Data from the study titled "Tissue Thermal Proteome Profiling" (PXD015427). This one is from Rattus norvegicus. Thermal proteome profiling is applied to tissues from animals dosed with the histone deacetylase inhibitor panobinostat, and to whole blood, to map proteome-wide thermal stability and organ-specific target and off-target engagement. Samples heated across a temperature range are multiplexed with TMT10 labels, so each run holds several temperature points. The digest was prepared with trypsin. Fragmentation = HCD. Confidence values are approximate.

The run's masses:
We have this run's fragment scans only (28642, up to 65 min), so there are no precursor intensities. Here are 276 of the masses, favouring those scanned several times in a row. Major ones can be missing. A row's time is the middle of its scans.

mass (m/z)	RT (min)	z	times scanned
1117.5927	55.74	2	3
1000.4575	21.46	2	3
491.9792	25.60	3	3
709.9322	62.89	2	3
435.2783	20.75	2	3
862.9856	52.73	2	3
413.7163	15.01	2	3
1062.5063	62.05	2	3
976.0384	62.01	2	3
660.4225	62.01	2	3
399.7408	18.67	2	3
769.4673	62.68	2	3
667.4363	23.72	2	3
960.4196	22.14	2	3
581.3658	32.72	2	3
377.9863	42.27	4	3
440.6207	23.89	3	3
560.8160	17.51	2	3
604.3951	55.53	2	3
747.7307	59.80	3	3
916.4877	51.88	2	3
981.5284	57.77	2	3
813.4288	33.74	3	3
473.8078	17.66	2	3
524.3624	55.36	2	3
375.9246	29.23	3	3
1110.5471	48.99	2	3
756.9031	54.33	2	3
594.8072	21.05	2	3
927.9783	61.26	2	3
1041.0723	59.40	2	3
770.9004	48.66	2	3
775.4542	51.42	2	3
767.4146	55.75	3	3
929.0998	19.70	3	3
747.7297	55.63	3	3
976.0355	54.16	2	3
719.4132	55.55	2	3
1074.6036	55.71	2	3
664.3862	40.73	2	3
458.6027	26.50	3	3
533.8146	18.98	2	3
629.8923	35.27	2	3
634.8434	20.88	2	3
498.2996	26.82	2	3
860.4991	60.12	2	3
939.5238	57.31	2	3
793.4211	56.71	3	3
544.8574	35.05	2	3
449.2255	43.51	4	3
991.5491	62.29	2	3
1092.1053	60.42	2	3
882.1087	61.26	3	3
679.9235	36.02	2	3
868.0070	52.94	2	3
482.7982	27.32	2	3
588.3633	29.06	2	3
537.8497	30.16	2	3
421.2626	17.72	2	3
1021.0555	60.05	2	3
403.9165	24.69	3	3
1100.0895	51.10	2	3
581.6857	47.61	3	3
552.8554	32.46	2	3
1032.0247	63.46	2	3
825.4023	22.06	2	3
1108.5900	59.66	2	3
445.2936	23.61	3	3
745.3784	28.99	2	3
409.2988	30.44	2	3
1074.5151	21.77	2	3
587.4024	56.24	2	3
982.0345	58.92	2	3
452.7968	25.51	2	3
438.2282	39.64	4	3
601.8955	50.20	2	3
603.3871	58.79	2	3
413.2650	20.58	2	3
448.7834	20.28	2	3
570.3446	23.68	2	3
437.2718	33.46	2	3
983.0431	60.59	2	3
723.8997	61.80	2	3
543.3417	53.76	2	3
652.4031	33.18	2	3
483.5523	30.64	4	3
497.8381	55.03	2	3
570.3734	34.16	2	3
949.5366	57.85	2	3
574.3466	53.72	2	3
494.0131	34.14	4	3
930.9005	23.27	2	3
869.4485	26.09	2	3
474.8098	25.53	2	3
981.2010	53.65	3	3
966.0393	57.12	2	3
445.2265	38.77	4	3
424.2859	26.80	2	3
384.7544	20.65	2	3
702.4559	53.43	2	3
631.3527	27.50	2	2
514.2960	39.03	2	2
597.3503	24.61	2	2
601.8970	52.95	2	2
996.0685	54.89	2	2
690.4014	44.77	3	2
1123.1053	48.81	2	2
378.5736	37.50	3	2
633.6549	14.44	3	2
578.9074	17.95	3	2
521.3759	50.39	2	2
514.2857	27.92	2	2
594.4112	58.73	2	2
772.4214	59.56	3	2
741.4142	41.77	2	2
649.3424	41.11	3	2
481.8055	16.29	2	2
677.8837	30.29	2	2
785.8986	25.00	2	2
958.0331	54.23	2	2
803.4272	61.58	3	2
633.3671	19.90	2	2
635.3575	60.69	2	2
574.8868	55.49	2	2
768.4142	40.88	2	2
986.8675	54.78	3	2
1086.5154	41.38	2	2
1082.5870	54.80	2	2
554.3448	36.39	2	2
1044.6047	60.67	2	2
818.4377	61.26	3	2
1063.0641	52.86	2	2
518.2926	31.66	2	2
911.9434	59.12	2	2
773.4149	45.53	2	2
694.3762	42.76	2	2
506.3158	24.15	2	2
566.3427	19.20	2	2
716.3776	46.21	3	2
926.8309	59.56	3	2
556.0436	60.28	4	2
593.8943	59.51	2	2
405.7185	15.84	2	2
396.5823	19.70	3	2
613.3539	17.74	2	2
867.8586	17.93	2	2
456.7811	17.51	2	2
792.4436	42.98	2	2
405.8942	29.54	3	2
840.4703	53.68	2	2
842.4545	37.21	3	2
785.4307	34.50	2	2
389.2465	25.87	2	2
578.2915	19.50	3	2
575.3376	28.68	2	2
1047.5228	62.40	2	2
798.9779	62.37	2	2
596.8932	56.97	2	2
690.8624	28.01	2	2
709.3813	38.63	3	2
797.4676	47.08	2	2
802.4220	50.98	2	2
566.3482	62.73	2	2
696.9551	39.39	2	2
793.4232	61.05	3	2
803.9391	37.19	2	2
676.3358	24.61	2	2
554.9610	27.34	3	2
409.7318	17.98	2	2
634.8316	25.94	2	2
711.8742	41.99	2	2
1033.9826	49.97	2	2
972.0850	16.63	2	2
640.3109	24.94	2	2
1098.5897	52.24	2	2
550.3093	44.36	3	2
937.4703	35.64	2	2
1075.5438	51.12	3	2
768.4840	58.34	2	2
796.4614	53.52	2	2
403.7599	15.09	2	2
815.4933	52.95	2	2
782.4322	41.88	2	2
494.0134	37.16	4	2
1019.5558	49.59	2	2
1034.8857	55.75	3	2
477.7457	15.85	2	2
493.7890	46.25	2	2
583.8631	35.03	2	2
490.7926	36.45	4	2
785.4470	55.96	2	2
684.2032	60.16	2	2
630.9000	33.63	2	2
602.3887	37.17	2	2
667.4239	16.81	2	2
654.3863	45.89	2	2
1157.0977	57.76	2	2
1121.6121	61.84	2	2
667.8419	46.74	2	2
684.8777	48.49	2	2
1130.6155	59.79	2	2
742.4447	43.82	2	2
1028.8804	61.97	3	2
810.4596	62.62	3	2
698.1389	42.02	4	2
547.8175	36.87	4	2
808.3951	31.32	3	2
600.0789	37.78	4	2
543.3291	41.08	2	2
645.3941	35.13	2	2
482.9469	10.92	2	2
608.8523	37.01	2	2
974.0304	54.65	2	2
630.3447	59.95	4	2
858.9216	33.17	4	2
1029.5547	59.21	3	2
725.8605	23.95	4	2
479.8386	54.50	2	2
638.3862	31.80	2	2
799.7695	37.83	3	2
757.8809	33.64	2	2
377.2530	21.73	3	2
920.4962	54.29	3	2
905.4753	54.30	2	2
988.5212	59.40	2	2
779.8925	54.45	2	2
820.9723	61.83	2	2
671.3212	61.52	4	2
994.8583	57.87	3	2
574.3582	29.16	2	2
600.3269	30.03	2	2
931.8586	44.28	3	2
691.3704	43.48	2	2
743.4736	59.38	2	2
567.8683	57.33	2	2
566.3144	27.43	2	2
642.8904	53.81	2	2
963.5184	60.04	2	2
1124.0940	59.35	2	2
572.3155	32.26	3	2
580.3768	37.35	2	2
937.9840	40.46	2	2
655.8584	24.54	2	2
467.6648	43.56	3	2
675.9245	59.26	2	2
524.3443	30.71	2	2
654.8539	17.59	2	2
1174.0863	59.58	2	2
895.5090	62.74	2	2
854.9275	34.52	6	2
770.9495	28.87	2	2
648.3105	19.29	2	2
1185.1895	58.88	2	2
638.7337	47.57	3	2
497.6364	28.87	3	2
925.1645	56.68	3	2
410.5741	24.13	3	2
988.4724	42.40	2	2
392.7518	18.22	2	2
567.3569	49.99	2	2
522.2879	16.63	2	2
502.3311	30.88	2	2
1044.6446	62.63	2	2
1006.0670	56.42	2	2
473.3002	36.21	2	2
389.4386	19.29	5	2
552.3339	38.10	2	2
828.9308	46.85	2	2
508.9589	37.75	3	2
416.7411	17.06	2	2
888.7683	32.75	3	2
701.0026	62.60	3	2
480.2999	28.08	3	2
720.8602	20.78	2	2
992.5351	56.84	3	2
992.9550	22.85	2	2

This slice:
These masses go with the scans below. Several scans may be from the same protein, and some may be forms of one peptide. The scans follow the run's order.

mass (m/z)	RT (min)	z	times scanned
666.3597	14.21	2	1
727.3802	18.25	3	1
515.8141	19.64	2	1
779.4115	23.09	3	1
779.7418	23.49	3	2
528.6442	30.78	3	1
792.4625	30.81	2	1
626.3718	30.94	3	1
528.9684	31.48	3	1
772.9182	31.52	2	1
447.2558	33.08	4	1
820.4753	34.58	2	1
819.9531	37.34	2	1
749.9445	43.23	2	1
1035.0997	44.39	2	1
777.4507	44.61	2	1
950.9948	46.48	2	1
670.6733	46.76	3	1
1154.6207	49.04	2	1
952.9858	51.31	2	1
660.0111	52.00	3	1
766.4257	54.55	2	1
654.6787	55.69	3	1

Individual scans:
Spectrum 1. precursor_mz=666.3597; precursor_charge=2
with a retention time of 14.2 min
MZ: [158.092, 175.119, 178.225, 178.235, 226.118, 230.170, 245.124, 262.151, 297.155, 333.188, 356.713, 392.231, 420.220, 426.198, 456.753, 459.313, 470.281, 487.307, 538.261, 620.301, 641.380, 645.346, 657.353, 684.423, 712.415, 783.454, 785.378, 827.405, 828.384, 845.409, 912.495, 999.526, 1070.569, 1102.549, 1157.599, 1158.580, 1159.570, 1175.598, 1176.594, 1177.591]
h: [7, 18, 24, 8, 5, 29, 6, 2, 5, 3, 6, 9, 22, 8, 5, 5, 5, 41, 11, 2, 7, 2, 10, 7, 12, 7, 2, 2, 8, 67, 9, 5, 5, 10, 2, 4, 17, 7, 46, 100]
Annotated peaks: 845.409 is y9 | 487.307 is b2 | 230.170 is intact tag | 420.220 is y4 | 175.119 is y1 | 712.415 is b5 | 657.353 is p-H2O^2+ | 392.231 is b6^2+ | 912.495 is b7 | 426.198 is PGAAE internal | 828.384 is y9-NH3 | 783.454 is b6 | 641.380 is b4 | 158.092 is y1-NH3 | 684.423 is a5 | 245.124 is y2-NH3 | 356.713 is b5^2+ | 999.526 is b8 | 297.155 is PGAA internal | 226.118 is PGA internal | 459.313 is a2 | 470.281 is b2-NH3 | 1070.569 is b9 | 456.753 is b7^2+ | 333.188 is y3 | 262.151 is y2 | 620.301 is y6 | 827.405 is y9-H2O | 1157.599 is b10
Best hit: [TMT6plex]-KEPGAAESASR
Assignment confidence: 90%
Protein: T-complex protein 11 homolog (Tcp11, Q5XI00)

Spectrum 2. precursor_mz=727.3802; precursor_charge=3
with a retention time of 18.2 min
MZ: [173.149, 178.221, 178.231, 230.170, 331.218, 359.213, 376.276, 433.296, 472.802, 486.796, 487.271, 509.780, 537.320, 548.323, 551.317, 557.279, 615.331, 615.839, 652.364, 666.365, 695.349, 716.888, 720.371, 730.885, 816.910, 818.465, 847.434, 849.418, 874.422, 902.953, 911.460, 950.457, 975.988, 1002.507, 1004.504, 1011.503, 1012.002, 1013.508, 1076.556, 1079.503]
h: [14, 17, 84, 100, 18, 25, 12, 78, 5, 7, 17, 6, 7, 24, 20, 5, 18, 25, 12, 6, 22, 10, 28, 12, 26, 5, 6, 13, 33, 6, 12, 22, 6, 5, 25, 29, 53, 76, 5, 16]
Annotated peaks: 230.170 is intact tag | 433.296 is y2 | 874.422 is b11^2+ | 720.371 is y5 | 816.910 is b10^2+ | 359.213 is b1 | 615.839 is b6^2+ | 548.323 is y3 | 950.457 is y7 | 551.317 is b5^2+ | 331.218 is a1 | 615.331 is b3 | 487.271 is b2 | 1079.503 is y8 | 849.418 is y6 | 376.276 is y1 | 911.460 is y12^2+ | 730.885 is b8^2+ | 486.796 is b4^2+ | 902.953 is y12-NH3^2+ | 666.365 is b7^2+ | 847.434 is y11^2+
Best hit: [TMT6plex]-EQQK[TMT6plex]EETEGDDGK[TMT6plex]
Assignment confidence: 99%
Protein: High mobility group nucleosome-binding domain-containing protein 5 (Hmgn5, B4F777)

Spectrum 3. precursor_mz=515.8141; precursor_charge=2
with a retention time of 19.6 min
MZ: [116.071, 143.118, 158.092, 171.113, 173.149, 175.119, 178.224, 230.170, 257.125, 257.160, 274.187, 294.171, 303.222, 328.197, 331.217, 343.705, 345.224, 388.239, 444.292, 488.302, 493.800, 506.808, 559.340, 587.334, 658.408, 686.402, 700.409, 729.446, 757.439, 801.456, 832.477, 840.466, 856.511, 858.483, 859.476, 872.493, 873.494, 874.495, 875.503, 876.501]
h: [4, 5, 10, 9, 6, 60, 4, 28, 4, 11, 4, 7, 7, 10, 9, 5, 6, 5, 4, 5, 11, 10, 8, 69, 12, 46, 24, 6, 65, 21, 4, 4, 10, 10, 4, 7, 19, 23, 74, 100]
Annotated peaks: 587.334 is b4 | 757.439 is b6 | 175.119 is y1 | 686.402 is b5 | 230.170 is intact tag | 700.409 is y7 | 658.408 is a5 | 257.160 is y2-NH3 | 158.092 is y1-NH3 | 328.197 is y3-NH3 | 856.511 is b7 | 506.808 is p-H2O^2+ | 171.113 is AV internal | 331.217 is b1 | 559.340 is a4 | 303.222 is a1 | 729.446 is a6 | 345.224 is y3 | 488.302 is a3 | 143.118 is AV-CO internal | 388.239 is b2 | 444.292 is y4 | 274.187 is y2 | 257.125 is GQA internal
Best hit: [TMT6plex]-TGQAVAVR
Assignment confidence: 99%
Protein: C-terminal-binding protein 2 (Ctbp2, Q9EQH5)

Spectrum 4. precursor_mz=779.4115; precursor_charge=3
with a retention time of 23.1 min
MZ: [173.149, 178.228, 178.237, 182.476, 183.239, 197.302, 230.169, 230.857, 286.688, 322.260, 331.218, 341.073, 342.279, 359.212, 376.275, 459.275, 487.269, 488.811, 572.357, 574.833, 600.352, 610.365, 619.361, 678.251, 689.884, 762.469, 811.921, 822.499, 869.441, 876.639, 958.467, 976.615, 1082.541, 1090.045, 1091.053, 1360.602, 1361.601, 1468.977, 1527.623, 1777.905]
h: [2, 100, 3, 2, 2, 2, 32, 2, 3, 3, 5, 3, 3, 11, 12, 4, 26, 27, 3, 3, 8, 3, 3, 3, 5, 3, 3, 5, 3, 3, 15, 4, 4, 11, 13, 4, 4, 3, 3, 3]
Annotated peaks: 230.169 is intact tag | 488.811 is y5^2+ | 487.269 is b2 | 958.467 is b6 | 376.275 is y1 | 359.212 is b1 | 600.352 is b3 | 689.884 is y9^2+ | 331.218 is a1 | 1361.601 is b10 isotope | 1360.602 is b10 | 459.275 is a2 | 976.615 is y5 | 811.921 is y11^2+ | 572.357 is a3 | 574.833 is y7^2+
Best hit: [TMT6plex]-EQINEDTEGDGGEK[TMT6plex]K[TMT6plex]
Assignment confidence: 99%
Protein: High mobility group nucleosome-binding domain-containing protein 5 (Hmgn5, B4F777)

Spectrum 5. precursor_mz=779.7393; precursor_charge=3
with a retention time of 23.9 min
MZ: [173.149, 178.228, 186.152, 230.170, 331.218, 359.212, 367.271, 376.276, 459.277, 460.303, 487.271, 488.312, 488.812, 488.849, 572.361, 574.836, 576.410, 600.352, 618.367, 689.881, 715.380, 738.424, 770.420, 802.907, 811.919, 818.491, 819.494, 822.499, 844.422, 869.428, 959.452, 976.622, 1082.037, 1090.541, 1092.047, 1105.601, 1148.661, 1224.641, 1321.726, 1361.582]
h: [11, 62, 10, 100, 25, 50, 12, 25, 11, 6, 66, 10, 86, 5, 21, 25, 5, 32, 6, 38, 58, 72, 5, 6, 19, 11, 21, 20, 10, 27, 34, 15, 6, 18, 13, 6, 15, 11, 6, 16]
Relative to scan 4, the neutral mass is about 0.98 Da heavier. The peaks in common include that scan's b2, b3, y1, y5, y5^2+, y7^2+, y9^2+ and y11^2+. Shifted by that mass: that scan's b6 to 959.452, b10 to 1361.582.
Annotated peaks: 230.170 is intact tag | 488.812 is y5^2+ | 487.271 is b2 | 715.380 is b4 | 359.212 is b1 | 689.881 is y9^2+ | 959.452 is b6 | 600.352 is b3 | 869.428 is y12^2+ | 331.218 is a1 | 574.836 is y7^2+ | 376.276 is y1 | 572.361 is a3 | 811.919 is y11^2+ | 1361.582 is b10 | 976.622 is y5 | 1148.661 is y7 | 367.271 is y2^2+ | 459.277 is a2 | 844.422 is b5 | 460.303 is y4^2+ | 802.907 is y11-H2O^2+
Best hit: [TMT6plex]-EQIN[Deamidated]EDTEGDGGEK[TMT6plex]K[TMT6plex]
Assignment confidence: 99%
Protein: High mobility group nucleosome-binding domain-containing protein 5 (Hmgn5, B4F777)

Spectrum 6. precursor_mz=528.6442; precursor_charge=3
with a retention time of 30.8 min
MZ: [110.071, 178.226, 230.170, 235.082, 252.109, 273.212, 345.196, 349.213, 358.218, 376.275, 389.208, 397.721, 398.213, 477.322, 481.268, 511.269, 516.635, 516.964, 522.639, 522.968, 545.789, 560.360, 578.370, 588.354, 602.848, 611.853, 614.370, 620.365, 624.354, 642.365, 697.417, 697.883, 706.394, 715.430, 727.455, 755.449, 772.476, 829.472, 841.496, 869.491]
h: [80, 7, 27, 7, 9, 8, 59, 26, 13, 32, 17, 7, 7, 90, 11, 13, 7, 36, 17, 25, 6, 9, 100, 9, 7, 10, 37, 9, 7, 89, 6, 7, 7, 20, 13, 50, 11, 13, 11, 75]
Annotated peaks: 578.370 is y3 | 477.322 is y2 | 642.365 is b4 | 110.071 is H immonium | 869.491 is b6 | 345.196 is b1 | 755.449 is b5 | 614.370 is a4 | 376.275 is y1 | 230.170 is intact tag | 349.213 is y4-H2O^2+ | 522.968 is p-NH3^3+ | 715.430 is y4 | 522.639 is p-H2O^3+ | 727.455 is a5 | 358.218 is y4^2+ | 511.269 is b3-H2O | 829.472 is y5 | 841.496 is a6 | 611.853 is y9-NH3^2+ | 560.360 is y3-H2O | 252.109 is NH internal | 620.365 is y9^2+ | 624.354 is b4-H2O | 697.417 is y4-H2O | 545.789 is b8-NH3^2+
Best hit: [TMT6plex]-DPSLLNHTTK[TMT6plex]
Assignment confidence: 99%
Protein: T-complex protein 11 homolog (Tcp11, Q5XI00)

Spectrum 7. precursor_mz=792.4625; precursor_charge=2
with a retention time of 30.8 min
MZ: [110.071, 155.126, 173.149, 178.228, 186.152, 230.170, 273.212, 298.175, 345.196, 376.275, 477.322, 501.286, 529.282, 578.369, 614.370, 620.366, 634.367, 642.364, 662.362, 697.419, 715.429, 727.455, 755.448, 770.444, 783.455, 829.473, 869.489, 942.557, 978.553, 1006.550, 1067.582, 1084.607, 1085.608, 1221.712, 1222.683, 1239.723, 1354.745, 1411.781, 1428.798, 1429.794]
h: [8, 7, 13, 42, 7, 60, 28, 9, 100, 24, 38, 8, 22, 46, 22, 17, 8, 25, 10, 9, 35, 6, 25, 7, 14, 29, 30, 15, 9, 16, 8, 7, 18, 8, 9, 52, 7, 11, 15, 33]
Same neutral mass as scan 6, at another charge and at about the same time. The peaks in common include that scan's b5, b6, y1, y2, y3, y4, y5 and y9^2+.
Annotated peaks: 345.196 is b1 | 230.170 is intact tag | 1239.723 is y9 | 578.369 is y3 | 477.322 is y2 | 715.429 is y4 | 869.489 is b6 | 829.473 is y5 | 642.364 is b4 | 755.448 is b5 | 376.275 is y1 | 614.370 is a4 | 529.282 is b3 | 620.366 is y9^2+ | 1006.550 is b7 | 942.557 is y6 | 783.455 is p-H2O^2+ | 662.362 is PSLLNH internal | 978.553 is a7 | 697.419 is y4-H2O | 298.175 is PSL internal | 501.286 is a3 | 1221.712 is y9-H2O | 110.071 is H immonium | 727.455 is a5
Best hit: [TMT6plex]-DPSLLNHTTK[TMT6plex]
Assignment confidence: 99%
Protein: T-complex protein 11 homolog (Tcp11, Q5XI00)

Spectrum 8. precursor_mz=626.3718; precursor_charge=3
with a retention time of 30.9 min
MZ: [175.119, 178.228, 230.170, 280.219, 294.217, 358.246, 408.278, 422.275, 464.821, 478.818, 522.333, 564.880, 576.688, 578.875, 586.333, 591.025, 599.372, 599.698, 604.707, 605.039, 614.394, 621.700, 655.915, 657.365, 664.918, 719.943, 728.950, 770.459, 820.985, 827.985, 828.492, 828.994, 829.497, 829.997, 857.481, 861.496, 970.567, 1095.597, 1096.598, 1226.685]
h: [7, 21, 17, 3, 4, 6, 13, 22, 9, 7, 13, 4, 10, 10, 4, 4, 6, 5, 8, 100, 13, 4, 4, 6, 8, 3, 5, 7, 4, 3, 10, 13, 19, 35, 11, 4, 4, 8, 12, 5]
Annotated peaks: 605.039 is p-CH4SO^3+ | 422.275 is b3^2+ | 230.170 is intact tag | 614.394 is b7^2+ | 522.333 is b5^2+ | 857.481 is y8-CH4SO | 578.875 is b6^2+ | 664.918 is b8^2+ | 478.818 is b4^2+ | 175.119 is y1 | 358.246 is b2^2+ | 657.365 is y6-CH4SO | 728.950 is b9^2+ | 1226.685 is y11-CH4SO | 294.217 is b1^2+ | 970.567 is y9-CH4SO | 586.333 is y5-CH4SO | 655.915 is b8-H2O^2+ | 719.943 is b9-H2O^2+
Best hit: [TMT6plex]-K[TMT6plex]QQISLATQM[Oxidation]VR
Assignment confidence: 99%
Protein: T-complex protein 1 subunit epsilon (Cct5, Q68FQ0)

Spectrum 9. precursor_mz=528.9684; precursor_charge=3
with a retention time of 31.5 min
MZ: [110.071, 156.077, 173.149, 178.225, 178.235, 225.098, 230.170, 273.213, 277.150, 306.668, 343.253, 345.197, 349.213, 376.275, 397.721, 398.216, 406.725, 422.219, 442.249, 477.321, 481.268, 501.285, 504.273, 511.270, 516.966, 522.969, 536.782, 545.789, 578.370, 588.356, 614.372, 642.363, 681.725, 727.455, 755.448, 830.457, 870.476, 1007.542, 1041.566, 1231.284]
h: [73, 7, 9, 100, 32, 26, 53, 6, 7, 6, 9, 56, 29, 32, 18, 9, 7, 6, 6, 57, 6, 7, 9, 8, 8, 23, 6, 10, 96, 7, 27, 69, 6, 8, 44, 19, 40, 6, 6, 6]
Relative to scan 6, the neutral mass is about 0.97 Da heavier. Shared peaks include that scan's b1, b4, b5, y1, y2 and y3. Moved by the same mass: scan 6's b6 to 870.476, y5 to 830.457.
Annotated peaks: 578.370 is y3 | 110.071 is H immonium | 642.363 is b4 | 477.321 is y2 | 345.197 is b1 | 230.170 is intact tag | 755.448 is b5 | 870.476 is b6 | 376.275 is y1 | 349.213 is y4-H2O^2+ | 614.372 is a4 | 522.969 is p-H2O^3+ | 830.457 is y5 | 545.789 is b8-H2O^2+ | 504.273 is b7^2+ | 727.455 is a5 | 511.270 is b3-H2O | 406.725 is y5-H2O^2+ | 501.285 is a3 | 1007.542 is b7 | 442.249 is b2
Best hit: [TMT6plex]-DPSLLN[Deamidated]HTTK[TMT6plex]
Assignment confidence: 90%
Protein: T-complex protein 11 homolog (Tcp11, Q5XI00)

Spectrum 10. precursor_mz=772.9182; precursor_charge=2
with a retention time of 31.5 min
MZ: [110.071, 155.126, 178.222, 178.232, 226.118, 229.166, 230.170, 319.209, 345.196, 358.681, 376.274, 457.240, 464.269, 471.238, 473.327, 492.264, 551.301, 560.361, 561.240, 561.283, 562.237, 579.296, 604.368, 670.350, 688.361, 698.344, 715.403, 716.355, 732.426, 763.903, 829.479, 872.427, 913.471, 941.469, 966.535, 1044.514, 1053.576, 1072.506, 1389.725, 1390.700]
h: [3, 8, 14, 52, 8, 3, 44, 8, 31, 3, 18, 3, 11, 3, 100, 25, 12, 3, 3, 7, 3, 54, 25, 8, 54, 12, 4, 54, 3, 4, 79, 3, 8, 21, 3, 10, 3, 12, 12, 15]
Annotated peaks: 473.327 is y2 | 829.479 is y5 | 716.355 is b4 | 688.361 is a4 | 579.296 is b3 | 230.170 is intact tag | 345.196 is b1 | 604.368 is y3 | 492.264 is b2 | 941.469 is b6 | 376.274 is y1 | 1072.506 is b7 | 698.344 is b4-H2O | 551.301 is a3 | 464.269 is a2 | 1044.514 is a7 | 226.118 is PQ internal | 913.471 is a6 | 561.283 is b3-H2O | 715.403 is y4-NH3 | 471.238 is b6^2+ | 358.681 is b4^2+ | 110.071 is H immonium | 732.426 is y4 | 966.535 is y6 | 1053.576 is y7
Best hit: [TMT6plex]-DFSHPQMPK[TMT6plex]
Assignment confidence: 99%
Protein: T-complex protein 1 subunit epsilon (Cct5, Q68FQ0)

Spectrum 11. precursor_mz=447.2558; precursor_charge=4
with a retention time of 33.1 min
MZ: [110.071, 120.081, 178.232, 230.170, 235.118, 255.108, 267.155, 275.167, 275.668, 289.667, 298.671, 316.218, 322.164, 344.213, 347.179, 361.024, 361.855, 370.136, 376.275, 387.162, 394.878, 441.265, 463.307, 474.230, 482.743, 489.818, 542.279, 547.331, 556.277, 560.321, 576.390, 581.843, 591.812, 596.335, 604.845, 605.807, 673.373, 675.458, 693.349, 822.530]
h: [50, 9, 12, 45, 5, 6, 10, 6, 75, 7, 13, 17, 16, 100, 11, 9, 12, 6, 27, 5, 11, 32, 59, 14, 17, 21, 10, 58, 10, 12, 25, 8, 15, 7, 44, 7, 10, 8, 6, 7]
Annotated peaks: 344.213 is b1 | 463.307 is y2 | 547.331 is y7^2+ | 110.071 is H immonium | 230.170 is intact tag | 604.845 is y8^2+ | 441.265 is b2 | 376.275 is y1 | 576.390 is y3 | 489.818 is y6^2+ | 482.743 is b6^2+ | 316.218 is a1 | 322.164 is b6^3+ | 474.230 is b6-NH3^2+ | 347.179 is b4^2+ | 556.277 is b7^2+ | 673.373 is y9^2+ | 120.081 is F immonium | 675.458 is y4 | 596.335 is y8-NH3^2+ | 605.807 is b8^2+ | 289.667 is b3^2+ | 822.530 is y5 | 693.349 is b4 | 387.162 is N[Deamidated]DR internal | 235.118 is PH internal
Best hit: [TMT6plex]-NPHN[Deamidated]DRFVLSK[TMT6plex]
Assignment confidence: 99%
Protein: Transketolase (Tkt, P50137)

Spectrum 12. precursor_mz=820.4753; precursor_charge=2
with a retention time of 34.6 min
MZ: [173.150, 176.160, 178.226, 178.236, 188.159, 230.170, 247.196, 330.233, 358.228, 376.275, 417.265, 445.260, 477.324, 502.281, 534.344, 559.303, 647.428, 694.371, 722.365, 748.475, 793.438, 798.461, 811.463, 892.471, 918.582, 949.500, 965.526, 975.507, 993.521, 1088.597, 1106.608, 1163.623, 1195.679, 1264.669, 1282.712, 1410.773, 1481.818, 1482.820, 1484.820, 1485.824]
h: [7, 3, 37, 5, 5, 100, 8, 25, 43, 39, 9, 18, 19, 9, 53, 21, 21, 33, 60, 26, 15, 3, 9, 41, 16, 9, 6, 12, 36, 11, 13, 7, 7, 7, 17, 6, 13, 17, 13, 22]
Annotated peaks: 230.170 is intact tag | 722.365 is b5 | 534.344 is y3 | 358.228 is b1 | 892.471 is b7 | 376.275 is y1 | 993.521 is b8 | 694.371 is a5 | 748.475 is y5 | 330.233 is a1 | 647.428 is y4 | 559.303 is b4 | 477.324 is y2 | 445.260 is b2 | 1282.712 is y11 | 918.582 is y7 | 1106.608 is b9 | 975.507 is b8-H2O | 1088.597 is b9-H2O | 502.281 is b3 | 417.265 is a2 | 811.463 is p-H2O^2+ | 1163.623 is b10 | 1195.679 is y10 | 1264.669 is b11 | 965.526 is a8
Best hit: [TMT6plex]-QSGGYVATIGTK[TMT6plex]
Assignment confidence: 99%
Protein: Regucalcin (Rgn, Q03336)

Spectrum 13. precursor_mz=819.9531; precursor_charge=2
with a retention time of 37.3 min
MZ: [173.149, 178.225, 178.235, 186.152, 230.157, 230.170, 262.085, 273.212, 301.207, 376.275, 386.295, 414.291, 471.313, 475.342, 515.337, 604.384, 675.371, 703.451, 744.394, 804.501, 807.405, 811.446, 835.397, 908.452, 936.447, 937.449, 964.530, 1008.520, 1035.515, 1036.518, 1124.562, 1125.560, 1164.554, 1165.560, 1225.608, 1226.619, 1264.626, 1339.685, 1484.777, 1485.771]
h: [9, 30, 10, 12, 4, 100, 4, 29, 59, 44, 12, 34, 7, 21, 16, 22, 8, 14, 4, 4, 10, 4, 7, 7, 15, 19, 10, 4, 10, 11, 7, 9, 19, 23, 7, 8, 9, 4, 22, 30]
Annotated peaks: 230.170 is intact tag | 301.207 is b1 | 376.275 is y1 | 414.291 is b2 | 273.212 is a1 | 1165.560 is b8 isotope | 604.384 is y3 | 475.342 is y2 | 1164.554 is b8 | 515.337 is b3 | 936.447 is b6 | 703.451 is y4 | 386.295 is a2 | 1036.518 is b7 isotope | 807.405 is a5 | 1035.515 is b7 | 964.530 is y6 | 1125.560 is y7 isotope | 1226.619 is y8 isotope | 675.371 is b4 | 908.452 is a6 | 835.397 is b5 | 1124.562 is y7 | 1225.608 is y8 | 262.085 is TC[Carbamidomethyl] internal | 804.501 is y5
Best hit: [TMT6plex]-ALTC[Carbamidomethyl]C[Carbamidomethyl]TVEVK[TMT6plex]
Assignment confidence: 99%
Protein: DnaJ heat shock protein family (Hsp40) member B13 (Dnajb13, A0ABK0L8C3)

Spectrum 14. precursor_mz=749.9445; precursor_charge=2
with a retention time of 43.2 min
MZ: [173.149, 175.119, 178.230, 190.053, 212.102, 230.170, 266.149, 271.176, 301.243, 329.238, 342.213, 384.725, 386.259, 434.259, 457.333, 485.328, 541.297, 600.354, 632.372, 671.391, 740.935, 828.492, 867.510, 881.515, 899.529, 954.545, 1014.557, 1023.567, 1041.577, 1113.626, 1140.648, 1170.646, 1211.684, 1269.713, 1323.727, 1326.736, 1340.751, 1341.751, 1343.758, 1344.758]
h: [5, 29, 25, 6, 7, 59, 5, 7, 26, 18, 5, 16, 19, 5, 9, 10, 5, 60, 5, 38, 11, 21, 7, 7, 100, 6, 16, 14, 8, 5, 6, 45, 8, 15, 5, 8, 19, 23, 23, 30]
Annotated peaks: 899.529 is y9 | 600.354 is b4 | 230.170 is intact tag | 1170.646 is y12 | 671.391 is b5 | 175.119 is y1 | 301.243 is a1 | 828.492 is y8 | 386.259 is b2 | 329.238 is b1 | 1014.557 is y10 | 1023.567 is b9-H2O | 740.935 is p-H2O^2+ | 485.328 is b3 | 457.333 is a3 | 1211.684 is b11 | 1041.577 is b9 | 867.510 is b7 | 271.176 is y2-NH3 | 881.515 is y9-H2O | 1140.648 is b10 | 954.545 is b8 | 1113.626 is y11 | 541.297 is PVSSVA internal | 632.372 is y6 | 342.213 is y3-NH3
Best hit: [TMT6plex]-VGVDAPVSSVALR
Assignment confidence: 99%
Protein: Regucalcin (Rgn, Q03336)

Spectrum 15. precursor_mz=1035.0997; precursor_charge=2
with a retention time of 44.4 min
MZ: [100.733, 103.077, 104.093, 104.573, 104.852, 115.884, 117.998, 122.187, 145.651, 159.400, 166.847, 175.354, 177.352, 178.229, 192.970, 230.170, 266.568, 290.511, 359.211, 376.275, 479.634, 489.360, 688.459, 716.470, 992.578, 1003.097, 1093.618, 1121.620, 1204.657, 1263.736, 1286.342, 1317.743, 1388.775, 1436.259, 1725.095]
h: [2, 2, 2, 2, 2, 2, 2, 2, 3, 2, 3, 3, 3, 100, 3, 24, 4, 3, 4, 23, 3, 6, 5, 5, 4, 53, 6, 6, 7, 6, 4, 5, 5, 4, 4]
Annotated peaks: 1003.097 is p-CH4SO^2+ | 230.170 is intact tag | 376.275 is y1 | 1204.657 is b6-CH4SO | 489.360 is y2 | 1121.620 is b5 | 1388.775 is b8-CH4SO | 1317.743 is b7-CH4SO | 716.470 is b2 | 688.459 is y4 | 992.578 is b4 | 359.211 is b1
Best hit: [TMT6plex]-EK[TMT6plex]FEEM[Oxidation]IAQIK[TMT6plex]
Assignment confidence: 99%
Protein: T-complex protein 1 subunit epsilon (Cct5, Q68FQ0)

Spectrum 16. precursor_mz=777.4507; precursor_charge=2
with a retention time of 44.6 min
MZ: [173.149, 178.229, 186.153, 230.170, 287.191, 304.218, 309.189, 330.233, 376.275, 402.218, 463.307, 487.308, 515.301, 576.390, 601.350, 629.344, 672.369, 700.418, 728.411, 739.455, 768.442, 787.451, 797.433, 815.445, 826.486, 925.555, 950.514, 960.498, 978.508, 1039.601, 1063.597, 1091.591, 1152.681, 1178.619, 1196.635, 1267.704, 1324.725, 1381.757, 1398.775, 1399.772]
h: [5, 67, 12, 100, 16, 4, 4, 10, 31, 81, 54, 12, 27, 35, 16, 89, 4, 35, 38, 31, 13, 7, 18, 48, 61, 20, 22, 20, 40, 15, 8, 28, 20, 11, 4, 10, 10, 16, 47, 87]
Annotated peaks: 230.170 is intact tag | 629.344 is b4 | 402.218 is b2 | 826.486 is y5 | 463.307 is y2 | 815.445 is b6 | 978.508 is b7 | 728.411 is b5 | 576.390 is y3 | 700.418 is a5 | 739.455 is y4 | 376.275 is y1 | 1091.591 is b8 | 515.301 is b3 | 950.514 is a7 | 925.555 is y6 | 1152.681 is y8 | 960.498 is b7-H2O | 797.433 is b6-H2O | 601.350 is a4 | 287.191 is b1 | 1039.601 is y7 | 768.442 is p-H2O^2+ | 487.308 is a3 | 1178.619 is b9 | 1267.704 is y9 | 1063.597 is a8 | 787.451 is a6
Best hit: [TMT6plex]-GDLNVSYLSK[TMT6plex]
Assignment confidence: 99%
Protein: T-complex protein 11 homolog (Tcp11, Q5XI00)

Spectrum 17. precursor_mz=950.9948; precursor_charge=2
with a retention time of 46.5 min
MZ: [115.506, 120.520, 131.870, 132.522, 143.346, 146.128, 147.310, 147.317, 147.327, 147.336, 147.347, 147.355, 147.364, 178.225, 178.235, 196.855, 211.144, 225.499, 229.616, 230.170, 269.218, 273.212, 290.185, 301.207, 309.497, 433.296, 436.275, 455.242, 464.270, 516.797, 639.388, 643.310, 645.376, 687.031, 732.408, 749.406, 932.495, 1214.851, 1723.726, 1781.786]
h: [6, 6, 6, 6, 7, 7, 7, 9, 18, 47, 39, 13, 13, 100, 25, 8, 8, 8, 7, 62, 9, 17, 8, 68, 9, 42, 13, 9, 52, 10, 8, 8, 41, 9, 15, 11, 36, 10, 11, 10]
Annotated peaks: 301.207 is b1 | 230.170 is intact tag | 464.270 is b2 | 433.296 is y2 | 645.376 is y4 | 273.212 is a1 | 732.408 is y5 | 436.275 is a2 | 749.406 is b5
Best hit: [TMT6plex]-AYPTSIC[Carbamidomethyl]FSPDGK[TMT6plex]
Assignment confidence: 99%
Protein: Peptidylprolyl isomerase domain and WD repeat-containing protein 1 (Ppwd1, A6I5F6)

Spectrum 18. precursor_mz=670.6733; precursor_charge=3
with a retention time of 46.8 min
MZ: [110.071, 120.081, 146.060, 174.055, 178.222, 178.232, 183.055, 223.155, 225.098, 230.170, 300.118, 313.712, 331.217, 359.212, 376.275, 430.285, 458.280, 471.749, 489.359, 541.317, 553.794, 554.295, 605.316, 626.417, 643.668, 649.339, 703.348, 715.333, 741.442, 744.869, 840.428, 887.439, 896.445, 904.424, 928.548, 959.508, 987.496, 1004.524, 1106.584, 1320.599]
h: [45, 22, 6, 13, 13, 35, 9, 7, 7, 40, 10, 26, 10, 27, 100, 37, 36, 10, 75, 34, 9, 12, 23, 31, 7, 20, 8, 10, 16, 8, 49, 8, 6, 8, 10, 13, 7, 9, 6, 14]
Annotated peaks: 376.275 is y1 | 489.359 is y2 | 840.428 is b6-CH4SO | 110.071 is H immonium | 230.170 is intact tag | 430.285 is a2 | 458.280 is b2 | 541.317 is b3-CH4SO | 626.417 is y3 | 359.212 is b1 | 313.712 is y3^2+ | 605.316 is b3 | 120.081 is F immonium | 649.339 is p-CH4SO^3+ | 741.442 is y4 | 1320.599 is b9-CH4SO | 959.508 is y5 | 554.295 is y6^2+ isotope | 331.217 is a1 | 300.118 is PSD internal | 471.749 is y5-NH3^2+ | 553.794 is y6^2+ | 904.424 is b6 | 703.348 is y9^2+ | 987.496 is b7-CH4SO | 1106.584 is y6
Best hit: [TMT6plex]-EVM[Oxidation]PSDFW[Dioxidation]DHLK[TMT6plex]
Assignment confidence: 90%
Protein: T-complex protein 11 homolog (Tcp11, Q5XI00)

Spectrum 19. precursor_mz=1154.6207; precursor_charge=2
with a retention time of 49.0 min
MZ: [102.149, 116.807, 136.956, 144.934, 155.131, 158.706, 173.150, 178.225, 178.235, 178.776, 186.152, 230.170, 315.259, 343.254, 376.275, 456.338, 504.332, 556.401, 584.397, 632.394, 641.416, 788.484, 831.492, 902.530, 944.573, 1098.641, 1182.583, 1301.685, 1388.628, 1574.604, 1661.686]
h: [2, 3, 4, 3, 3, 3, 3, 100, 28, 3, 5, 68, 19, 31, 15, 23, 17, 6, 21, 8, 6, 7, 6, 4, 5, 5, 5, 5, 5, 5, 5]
Annotated peaks: 230.170 is intact tag | 343.254 is b1 | 456.338 is b2 | 584.397 is b3 | 315.259 is a1 | 504.332 is y2 | 376.275 is y1 | 632.394 is y3 | 788.484 is b5 | 641.416 is b4 | 831.492 is y5 | 556.401 is a3 | 1098.641 is y8-CH4SO | 944.573 is y6 | 902.530 is b6
Best hit: [TMT6plex]-LLQGFNEDM[Oxidation]AIQAQQK[TMT6plex]
Assignment confidence: 99%
Protein: Histone acetyltransferase type B catalytic subunit (Hat1, Q5M939)

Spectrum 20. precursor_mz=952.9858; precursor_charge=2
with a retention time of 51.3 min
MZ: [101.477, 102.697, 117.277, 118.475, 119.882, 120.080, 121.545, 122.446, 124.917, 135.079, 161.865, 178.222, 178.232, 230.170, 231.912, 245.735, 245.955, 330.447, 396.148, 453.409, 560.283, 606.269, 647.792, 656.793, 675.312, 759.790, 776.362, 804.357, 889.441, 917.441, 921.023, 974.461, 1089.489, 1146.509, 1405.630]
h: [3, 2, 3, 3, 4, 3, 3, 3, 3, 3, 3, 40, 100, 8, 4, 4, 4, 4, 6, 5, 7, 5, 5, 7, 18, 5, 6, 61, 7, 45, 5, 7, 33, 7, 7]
Annotated peaks: 804.357 is b5 | 917.441 is b6 | 1089.489 is b8 | 675.312 is b4 | 230.170 is intact tag | 1146.509 is b9 | 1405.630 is b12 | 889.441 is a6 | 560.283 is b3 | 974.461 is b7 | 776.362 is a5
Best hit: [TMT6plex]-SQDDEIGDGTTGVVVLA
Assignment confidence: 99%
Protein: T-complex protein 1 subunit epsilon (Cct5, Q68FQ0)

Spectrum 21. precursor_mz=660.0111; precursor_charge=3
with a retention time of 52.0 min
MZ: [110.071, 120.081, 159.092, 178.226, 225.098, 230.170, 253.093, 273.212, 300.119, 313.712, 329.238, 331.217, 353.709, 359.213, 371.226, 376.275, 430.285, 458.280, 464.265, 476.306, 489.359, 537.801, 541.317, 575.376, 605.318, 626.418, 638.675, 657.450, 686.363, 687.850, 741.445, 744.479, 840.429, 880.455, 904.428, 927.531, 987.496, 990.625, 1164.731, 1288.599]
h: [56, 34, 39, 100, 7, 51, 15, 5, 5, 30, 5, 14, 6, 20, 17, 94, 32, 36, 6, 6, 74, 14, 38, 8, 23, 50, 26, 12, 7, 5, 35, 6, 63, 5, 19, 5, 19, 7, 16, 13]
Against scan 18, this peptide measures about 31.99 Da lighter. Shared peaks include that scan's b2, b3, b6, y1, y2, y3, y3^2+ and y4. Moved by the same mass, divided by the ion's charge: scan 18's y5 to 927.531, y6^2+ to 537.801.
Annotated peaks: 376.275 is y1 | 489.359 is y2 | 840.429 is b6-CH4SO | 110.071 is H immonium | 230.170 is intact tag | 626.418 is y3 | 159.092 is W immonium | 541.317 is b3-CH4SO | 458.280 is b2 | 741.445 is y4 | 120.081 is F immonium | 430.285 is a2 | 313.712 is y3^2+ | 638.675 is p-CH4SO^3+ | 605.318 is b3 | 359.213 is b1 | 987.496 is b7-CH4SO | 904.428 is b6 | 371.226 is y4^2+ | 253.093 is DH internal | 331.217 is a1 | 537.801 is y6^2+ | 1288.599 is b9-CH4SO | 225.098 is DH-CO internal | 464.265 is y5^2+ | 927.531 is y5 | 300.119 is PSD internal
Best hit: [TMT6plex]-EVM[Oxidation]PSDFWDHLK[TMT6plex]
Assignment confidence: 99%
Protein: T-complex protein 11 homolog (Tcp11, Q5XI00)

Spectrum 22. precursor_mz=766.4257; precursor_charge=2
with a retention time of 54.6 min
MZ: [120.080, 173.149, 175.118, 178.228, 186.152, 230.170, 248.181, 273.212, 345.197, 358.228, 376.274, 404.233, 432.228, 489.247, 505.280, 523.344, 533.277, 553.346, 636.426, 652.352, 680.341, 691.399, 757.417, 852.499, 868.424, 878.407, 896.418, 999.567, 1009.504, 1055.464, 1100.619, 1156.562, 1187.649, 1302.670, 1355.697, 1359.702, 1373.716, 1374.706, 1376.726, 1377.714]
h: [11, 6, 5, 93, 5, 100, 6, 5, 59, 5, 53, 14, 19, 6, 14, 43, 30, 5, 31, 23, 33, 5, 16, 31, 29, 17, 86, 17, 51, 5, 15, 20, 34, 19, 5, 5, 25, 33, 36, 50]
Annotated peaks: 230.170 is intact tag | 896.418 is b6 | 345.197 is b1 | 376.274 is y1 | 1009.504 is b7 | 523.344 is y2 | 1187.649 is y8 | 680.341 is b4 | 852.499 is y5 | 636.426 is y3 | 533.277 is b3 | 868.424 is a6 | 652.352 is a4 | 1156.562 is b8 | 432.228 is b2 | 999.567 is y6 | 878.407 is b6-H2O | 757.417 is p-H2O^2+ | 1100.619 is y7 | 404.233 is a2 | 505.280 is a3 | 120.080 is F immonium
Best hit: [TMT6plex]-N[Deamidated]STFSELFK[TMT6plex]
Assignment confidence: 99%
Protein: Transketolase (Tkt, P50137)

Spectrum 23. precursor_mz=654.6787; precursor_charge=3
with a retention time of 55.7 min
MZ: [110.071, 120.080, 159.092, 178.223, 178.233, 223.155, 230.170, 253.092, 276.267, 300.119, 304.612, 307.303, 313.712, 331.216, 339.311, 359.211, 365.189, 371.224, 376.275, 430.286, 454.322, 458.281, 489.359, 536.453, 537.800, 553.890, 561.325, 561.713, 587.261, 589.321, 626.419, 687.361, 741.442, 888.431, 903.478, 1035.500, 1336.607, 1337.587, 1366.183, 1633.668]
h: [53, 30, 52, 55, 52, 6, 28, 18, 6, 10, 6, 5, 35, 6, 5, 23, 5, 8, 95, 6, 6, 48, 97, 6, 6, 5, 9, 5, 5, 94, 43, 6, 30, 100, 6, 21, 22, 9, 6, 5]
Compared with scan 21, this peptide measures about 16.00 Da lighter. Recurring here: scan 21's b2, y1, y2, y3, y3^2+, y4, y4^2+ and y6^2+. Moved by the same mass: scan 21's b3 to 589.321, b6 to 888.431.
Annotated peaks: 888.431 is b6 | 489.359 is y2 | 376.275 is y1 | 589.321 is b3 | 110.071 is H immonium | 159.092 is W immonium | 458.281 is b2 | 626.419 is y3 | 313.712 is y3^2+ | 120.080 is F immonium | 741.442 is y4 | 230.170 is intact tag | 359.211 is b1 | 1336.607 is b9 | 1035.500 is b7 | 253.092 is DH internal | 300.119 is PSD internal | 561.325 is a3 | 371.224 is y4^2+ | 331.216 is a1 | 430.286 is a2 | 537.800 is y6^2+ | 687.361 is y9^2+
Best hit: [TMT6plex]-EVMPSDFWDHLK[TMT6plex]
Assignment confidence: 99%
Protein: T-complex protein 11 homolog (Tcp11, Q5XI00)

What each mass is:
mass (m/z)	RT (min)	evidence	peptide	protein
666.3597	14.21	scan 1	[TMT6plex]-KEPGAAESASR	Tcp11
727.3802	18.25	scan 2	[TMT6plex]-EQQK[TMT6plex]EETEGDDGK[TMT6plex]	Hmgn5
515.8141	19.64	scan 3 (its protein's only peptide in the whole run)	[TMT6plex]-TGQAVAVR	Ctbp2 (rests on one peptide)
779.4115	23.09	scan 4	[TMT6plex]-EQINEDTEGDGGEK[TMT6plex]K[TMT6plex]	Hmgn5
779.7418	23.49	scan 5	[TMT6plex]-EQIN[Deamidated]EDTEGDGGEK[TMT6plex]K[TMT6plex]	Hmgn5
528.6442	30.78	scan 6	[TMT6plex]-DPSLLNHTTK[TMT6plex]	Tcp11
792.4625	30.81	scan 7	[TMT6plex]-DPSLLNHTTK[TMT6plex]	Tcp11
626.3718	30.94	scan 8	[TMT6plex]-K[TMT6plex]QQISLATQM[Oxidation]VR	Cct5
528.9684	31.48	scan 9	[TMT6plex]-DPSLLN[Deamidated]HTTK[TMT6plex]	Tcp11
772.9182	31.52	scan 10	[TMT6plex]-DFSHPQMPK[TMT6plex]	Cct5
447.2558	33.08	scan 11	[TMT6plex]-NPHN[Deamidated]DRFVLSK[TMT6plex]	Tkt
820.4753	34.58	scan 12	[TMT6plex]-QSGGYVATIGTK[TMT6plex]	Rgn
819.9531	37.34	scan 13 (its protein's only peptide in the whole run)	[TMT6plex]-ALTC[Carbamidomethyl]C[Carbamidomethyl]TVEVK[TMT6plex]	Dnajb13 (rests on one peptide)
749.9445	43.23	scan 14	[TMT6plex]-VGVDAPVSSVALR	Rgn
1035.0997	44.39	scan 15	[TMT6plex]-EK[TMT6plex]FEEM[Oxidation]IAQIK[TMT6plex]	Cct5
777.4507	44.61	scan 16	[TMT6plex]-GDLNVSYLSK[TMT6plex]	Tcp11
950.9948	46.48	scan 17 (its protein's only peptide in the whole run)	[TMT6plex]-AYPTSIC[Carbamidomethyl]FSPDGK[TMT6plex]	Ppwd1 (rests on one peptide)
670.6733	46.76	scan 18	[TMT6plex]-EVM[Oxidation]PSDFW[Dioxidation]DHLK[TMT6plex]	Tcp11
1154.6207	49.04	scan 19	[TMT6plex]-LLQGFNEDM[Oxidation]AIQAQQK[TMT6plex]	Hat1
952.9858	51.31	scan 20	[TMT6plex]-SQDDEIGDGTTGVVVLA	Cct5
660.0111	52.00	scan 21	[TMT6plex]-EVM[Oxidation]PSDFWDHLK[TMT6plex]	Tcp11
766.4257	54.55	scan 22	[TMT6plex]-N[Deamidated]STFSELFK[TMT6plex]	Tkt
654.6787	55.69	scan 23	[TMT6plex]-EVMPSDFWDHLK[TMT6plex]	Tcp11

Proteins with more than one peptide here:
- Scans 1, 6, 7, 9, 16, 18, 21 and 23: 4 peptides of T-complex protein 11 homolog (Tcp11, Q5XI00). These scans cover residues 11-21, 150-161, 216-225 and 301-310 of its 566 residues.
- Scans 2, 4 and 5: 2 peptides of High mobility group nucleosome-binding domain-containing protein 5 (Hmgn5, B4F777). These scans cover residues 99-113 and 211-223 of its 429 residues.
- Scans 8, 10, 15 and 20: 4 peptides of T-complex protein 1 subunit epsilon (Cct5, Q68FQ0). These scans cover residues 97-113, 233-241, 283-293 and 514-525 of its 541 residues.
- Scans 11 and 22: 2 peptides of Transketolase (Tkt, P50137). These scans cover residues 65-75 and 344-352 of its 623 residues.
- Scans 12 and 14: 2 peptides of Regucalcin (Rgn, Q03336). These scans cover residues 52-76 of its 299 residues.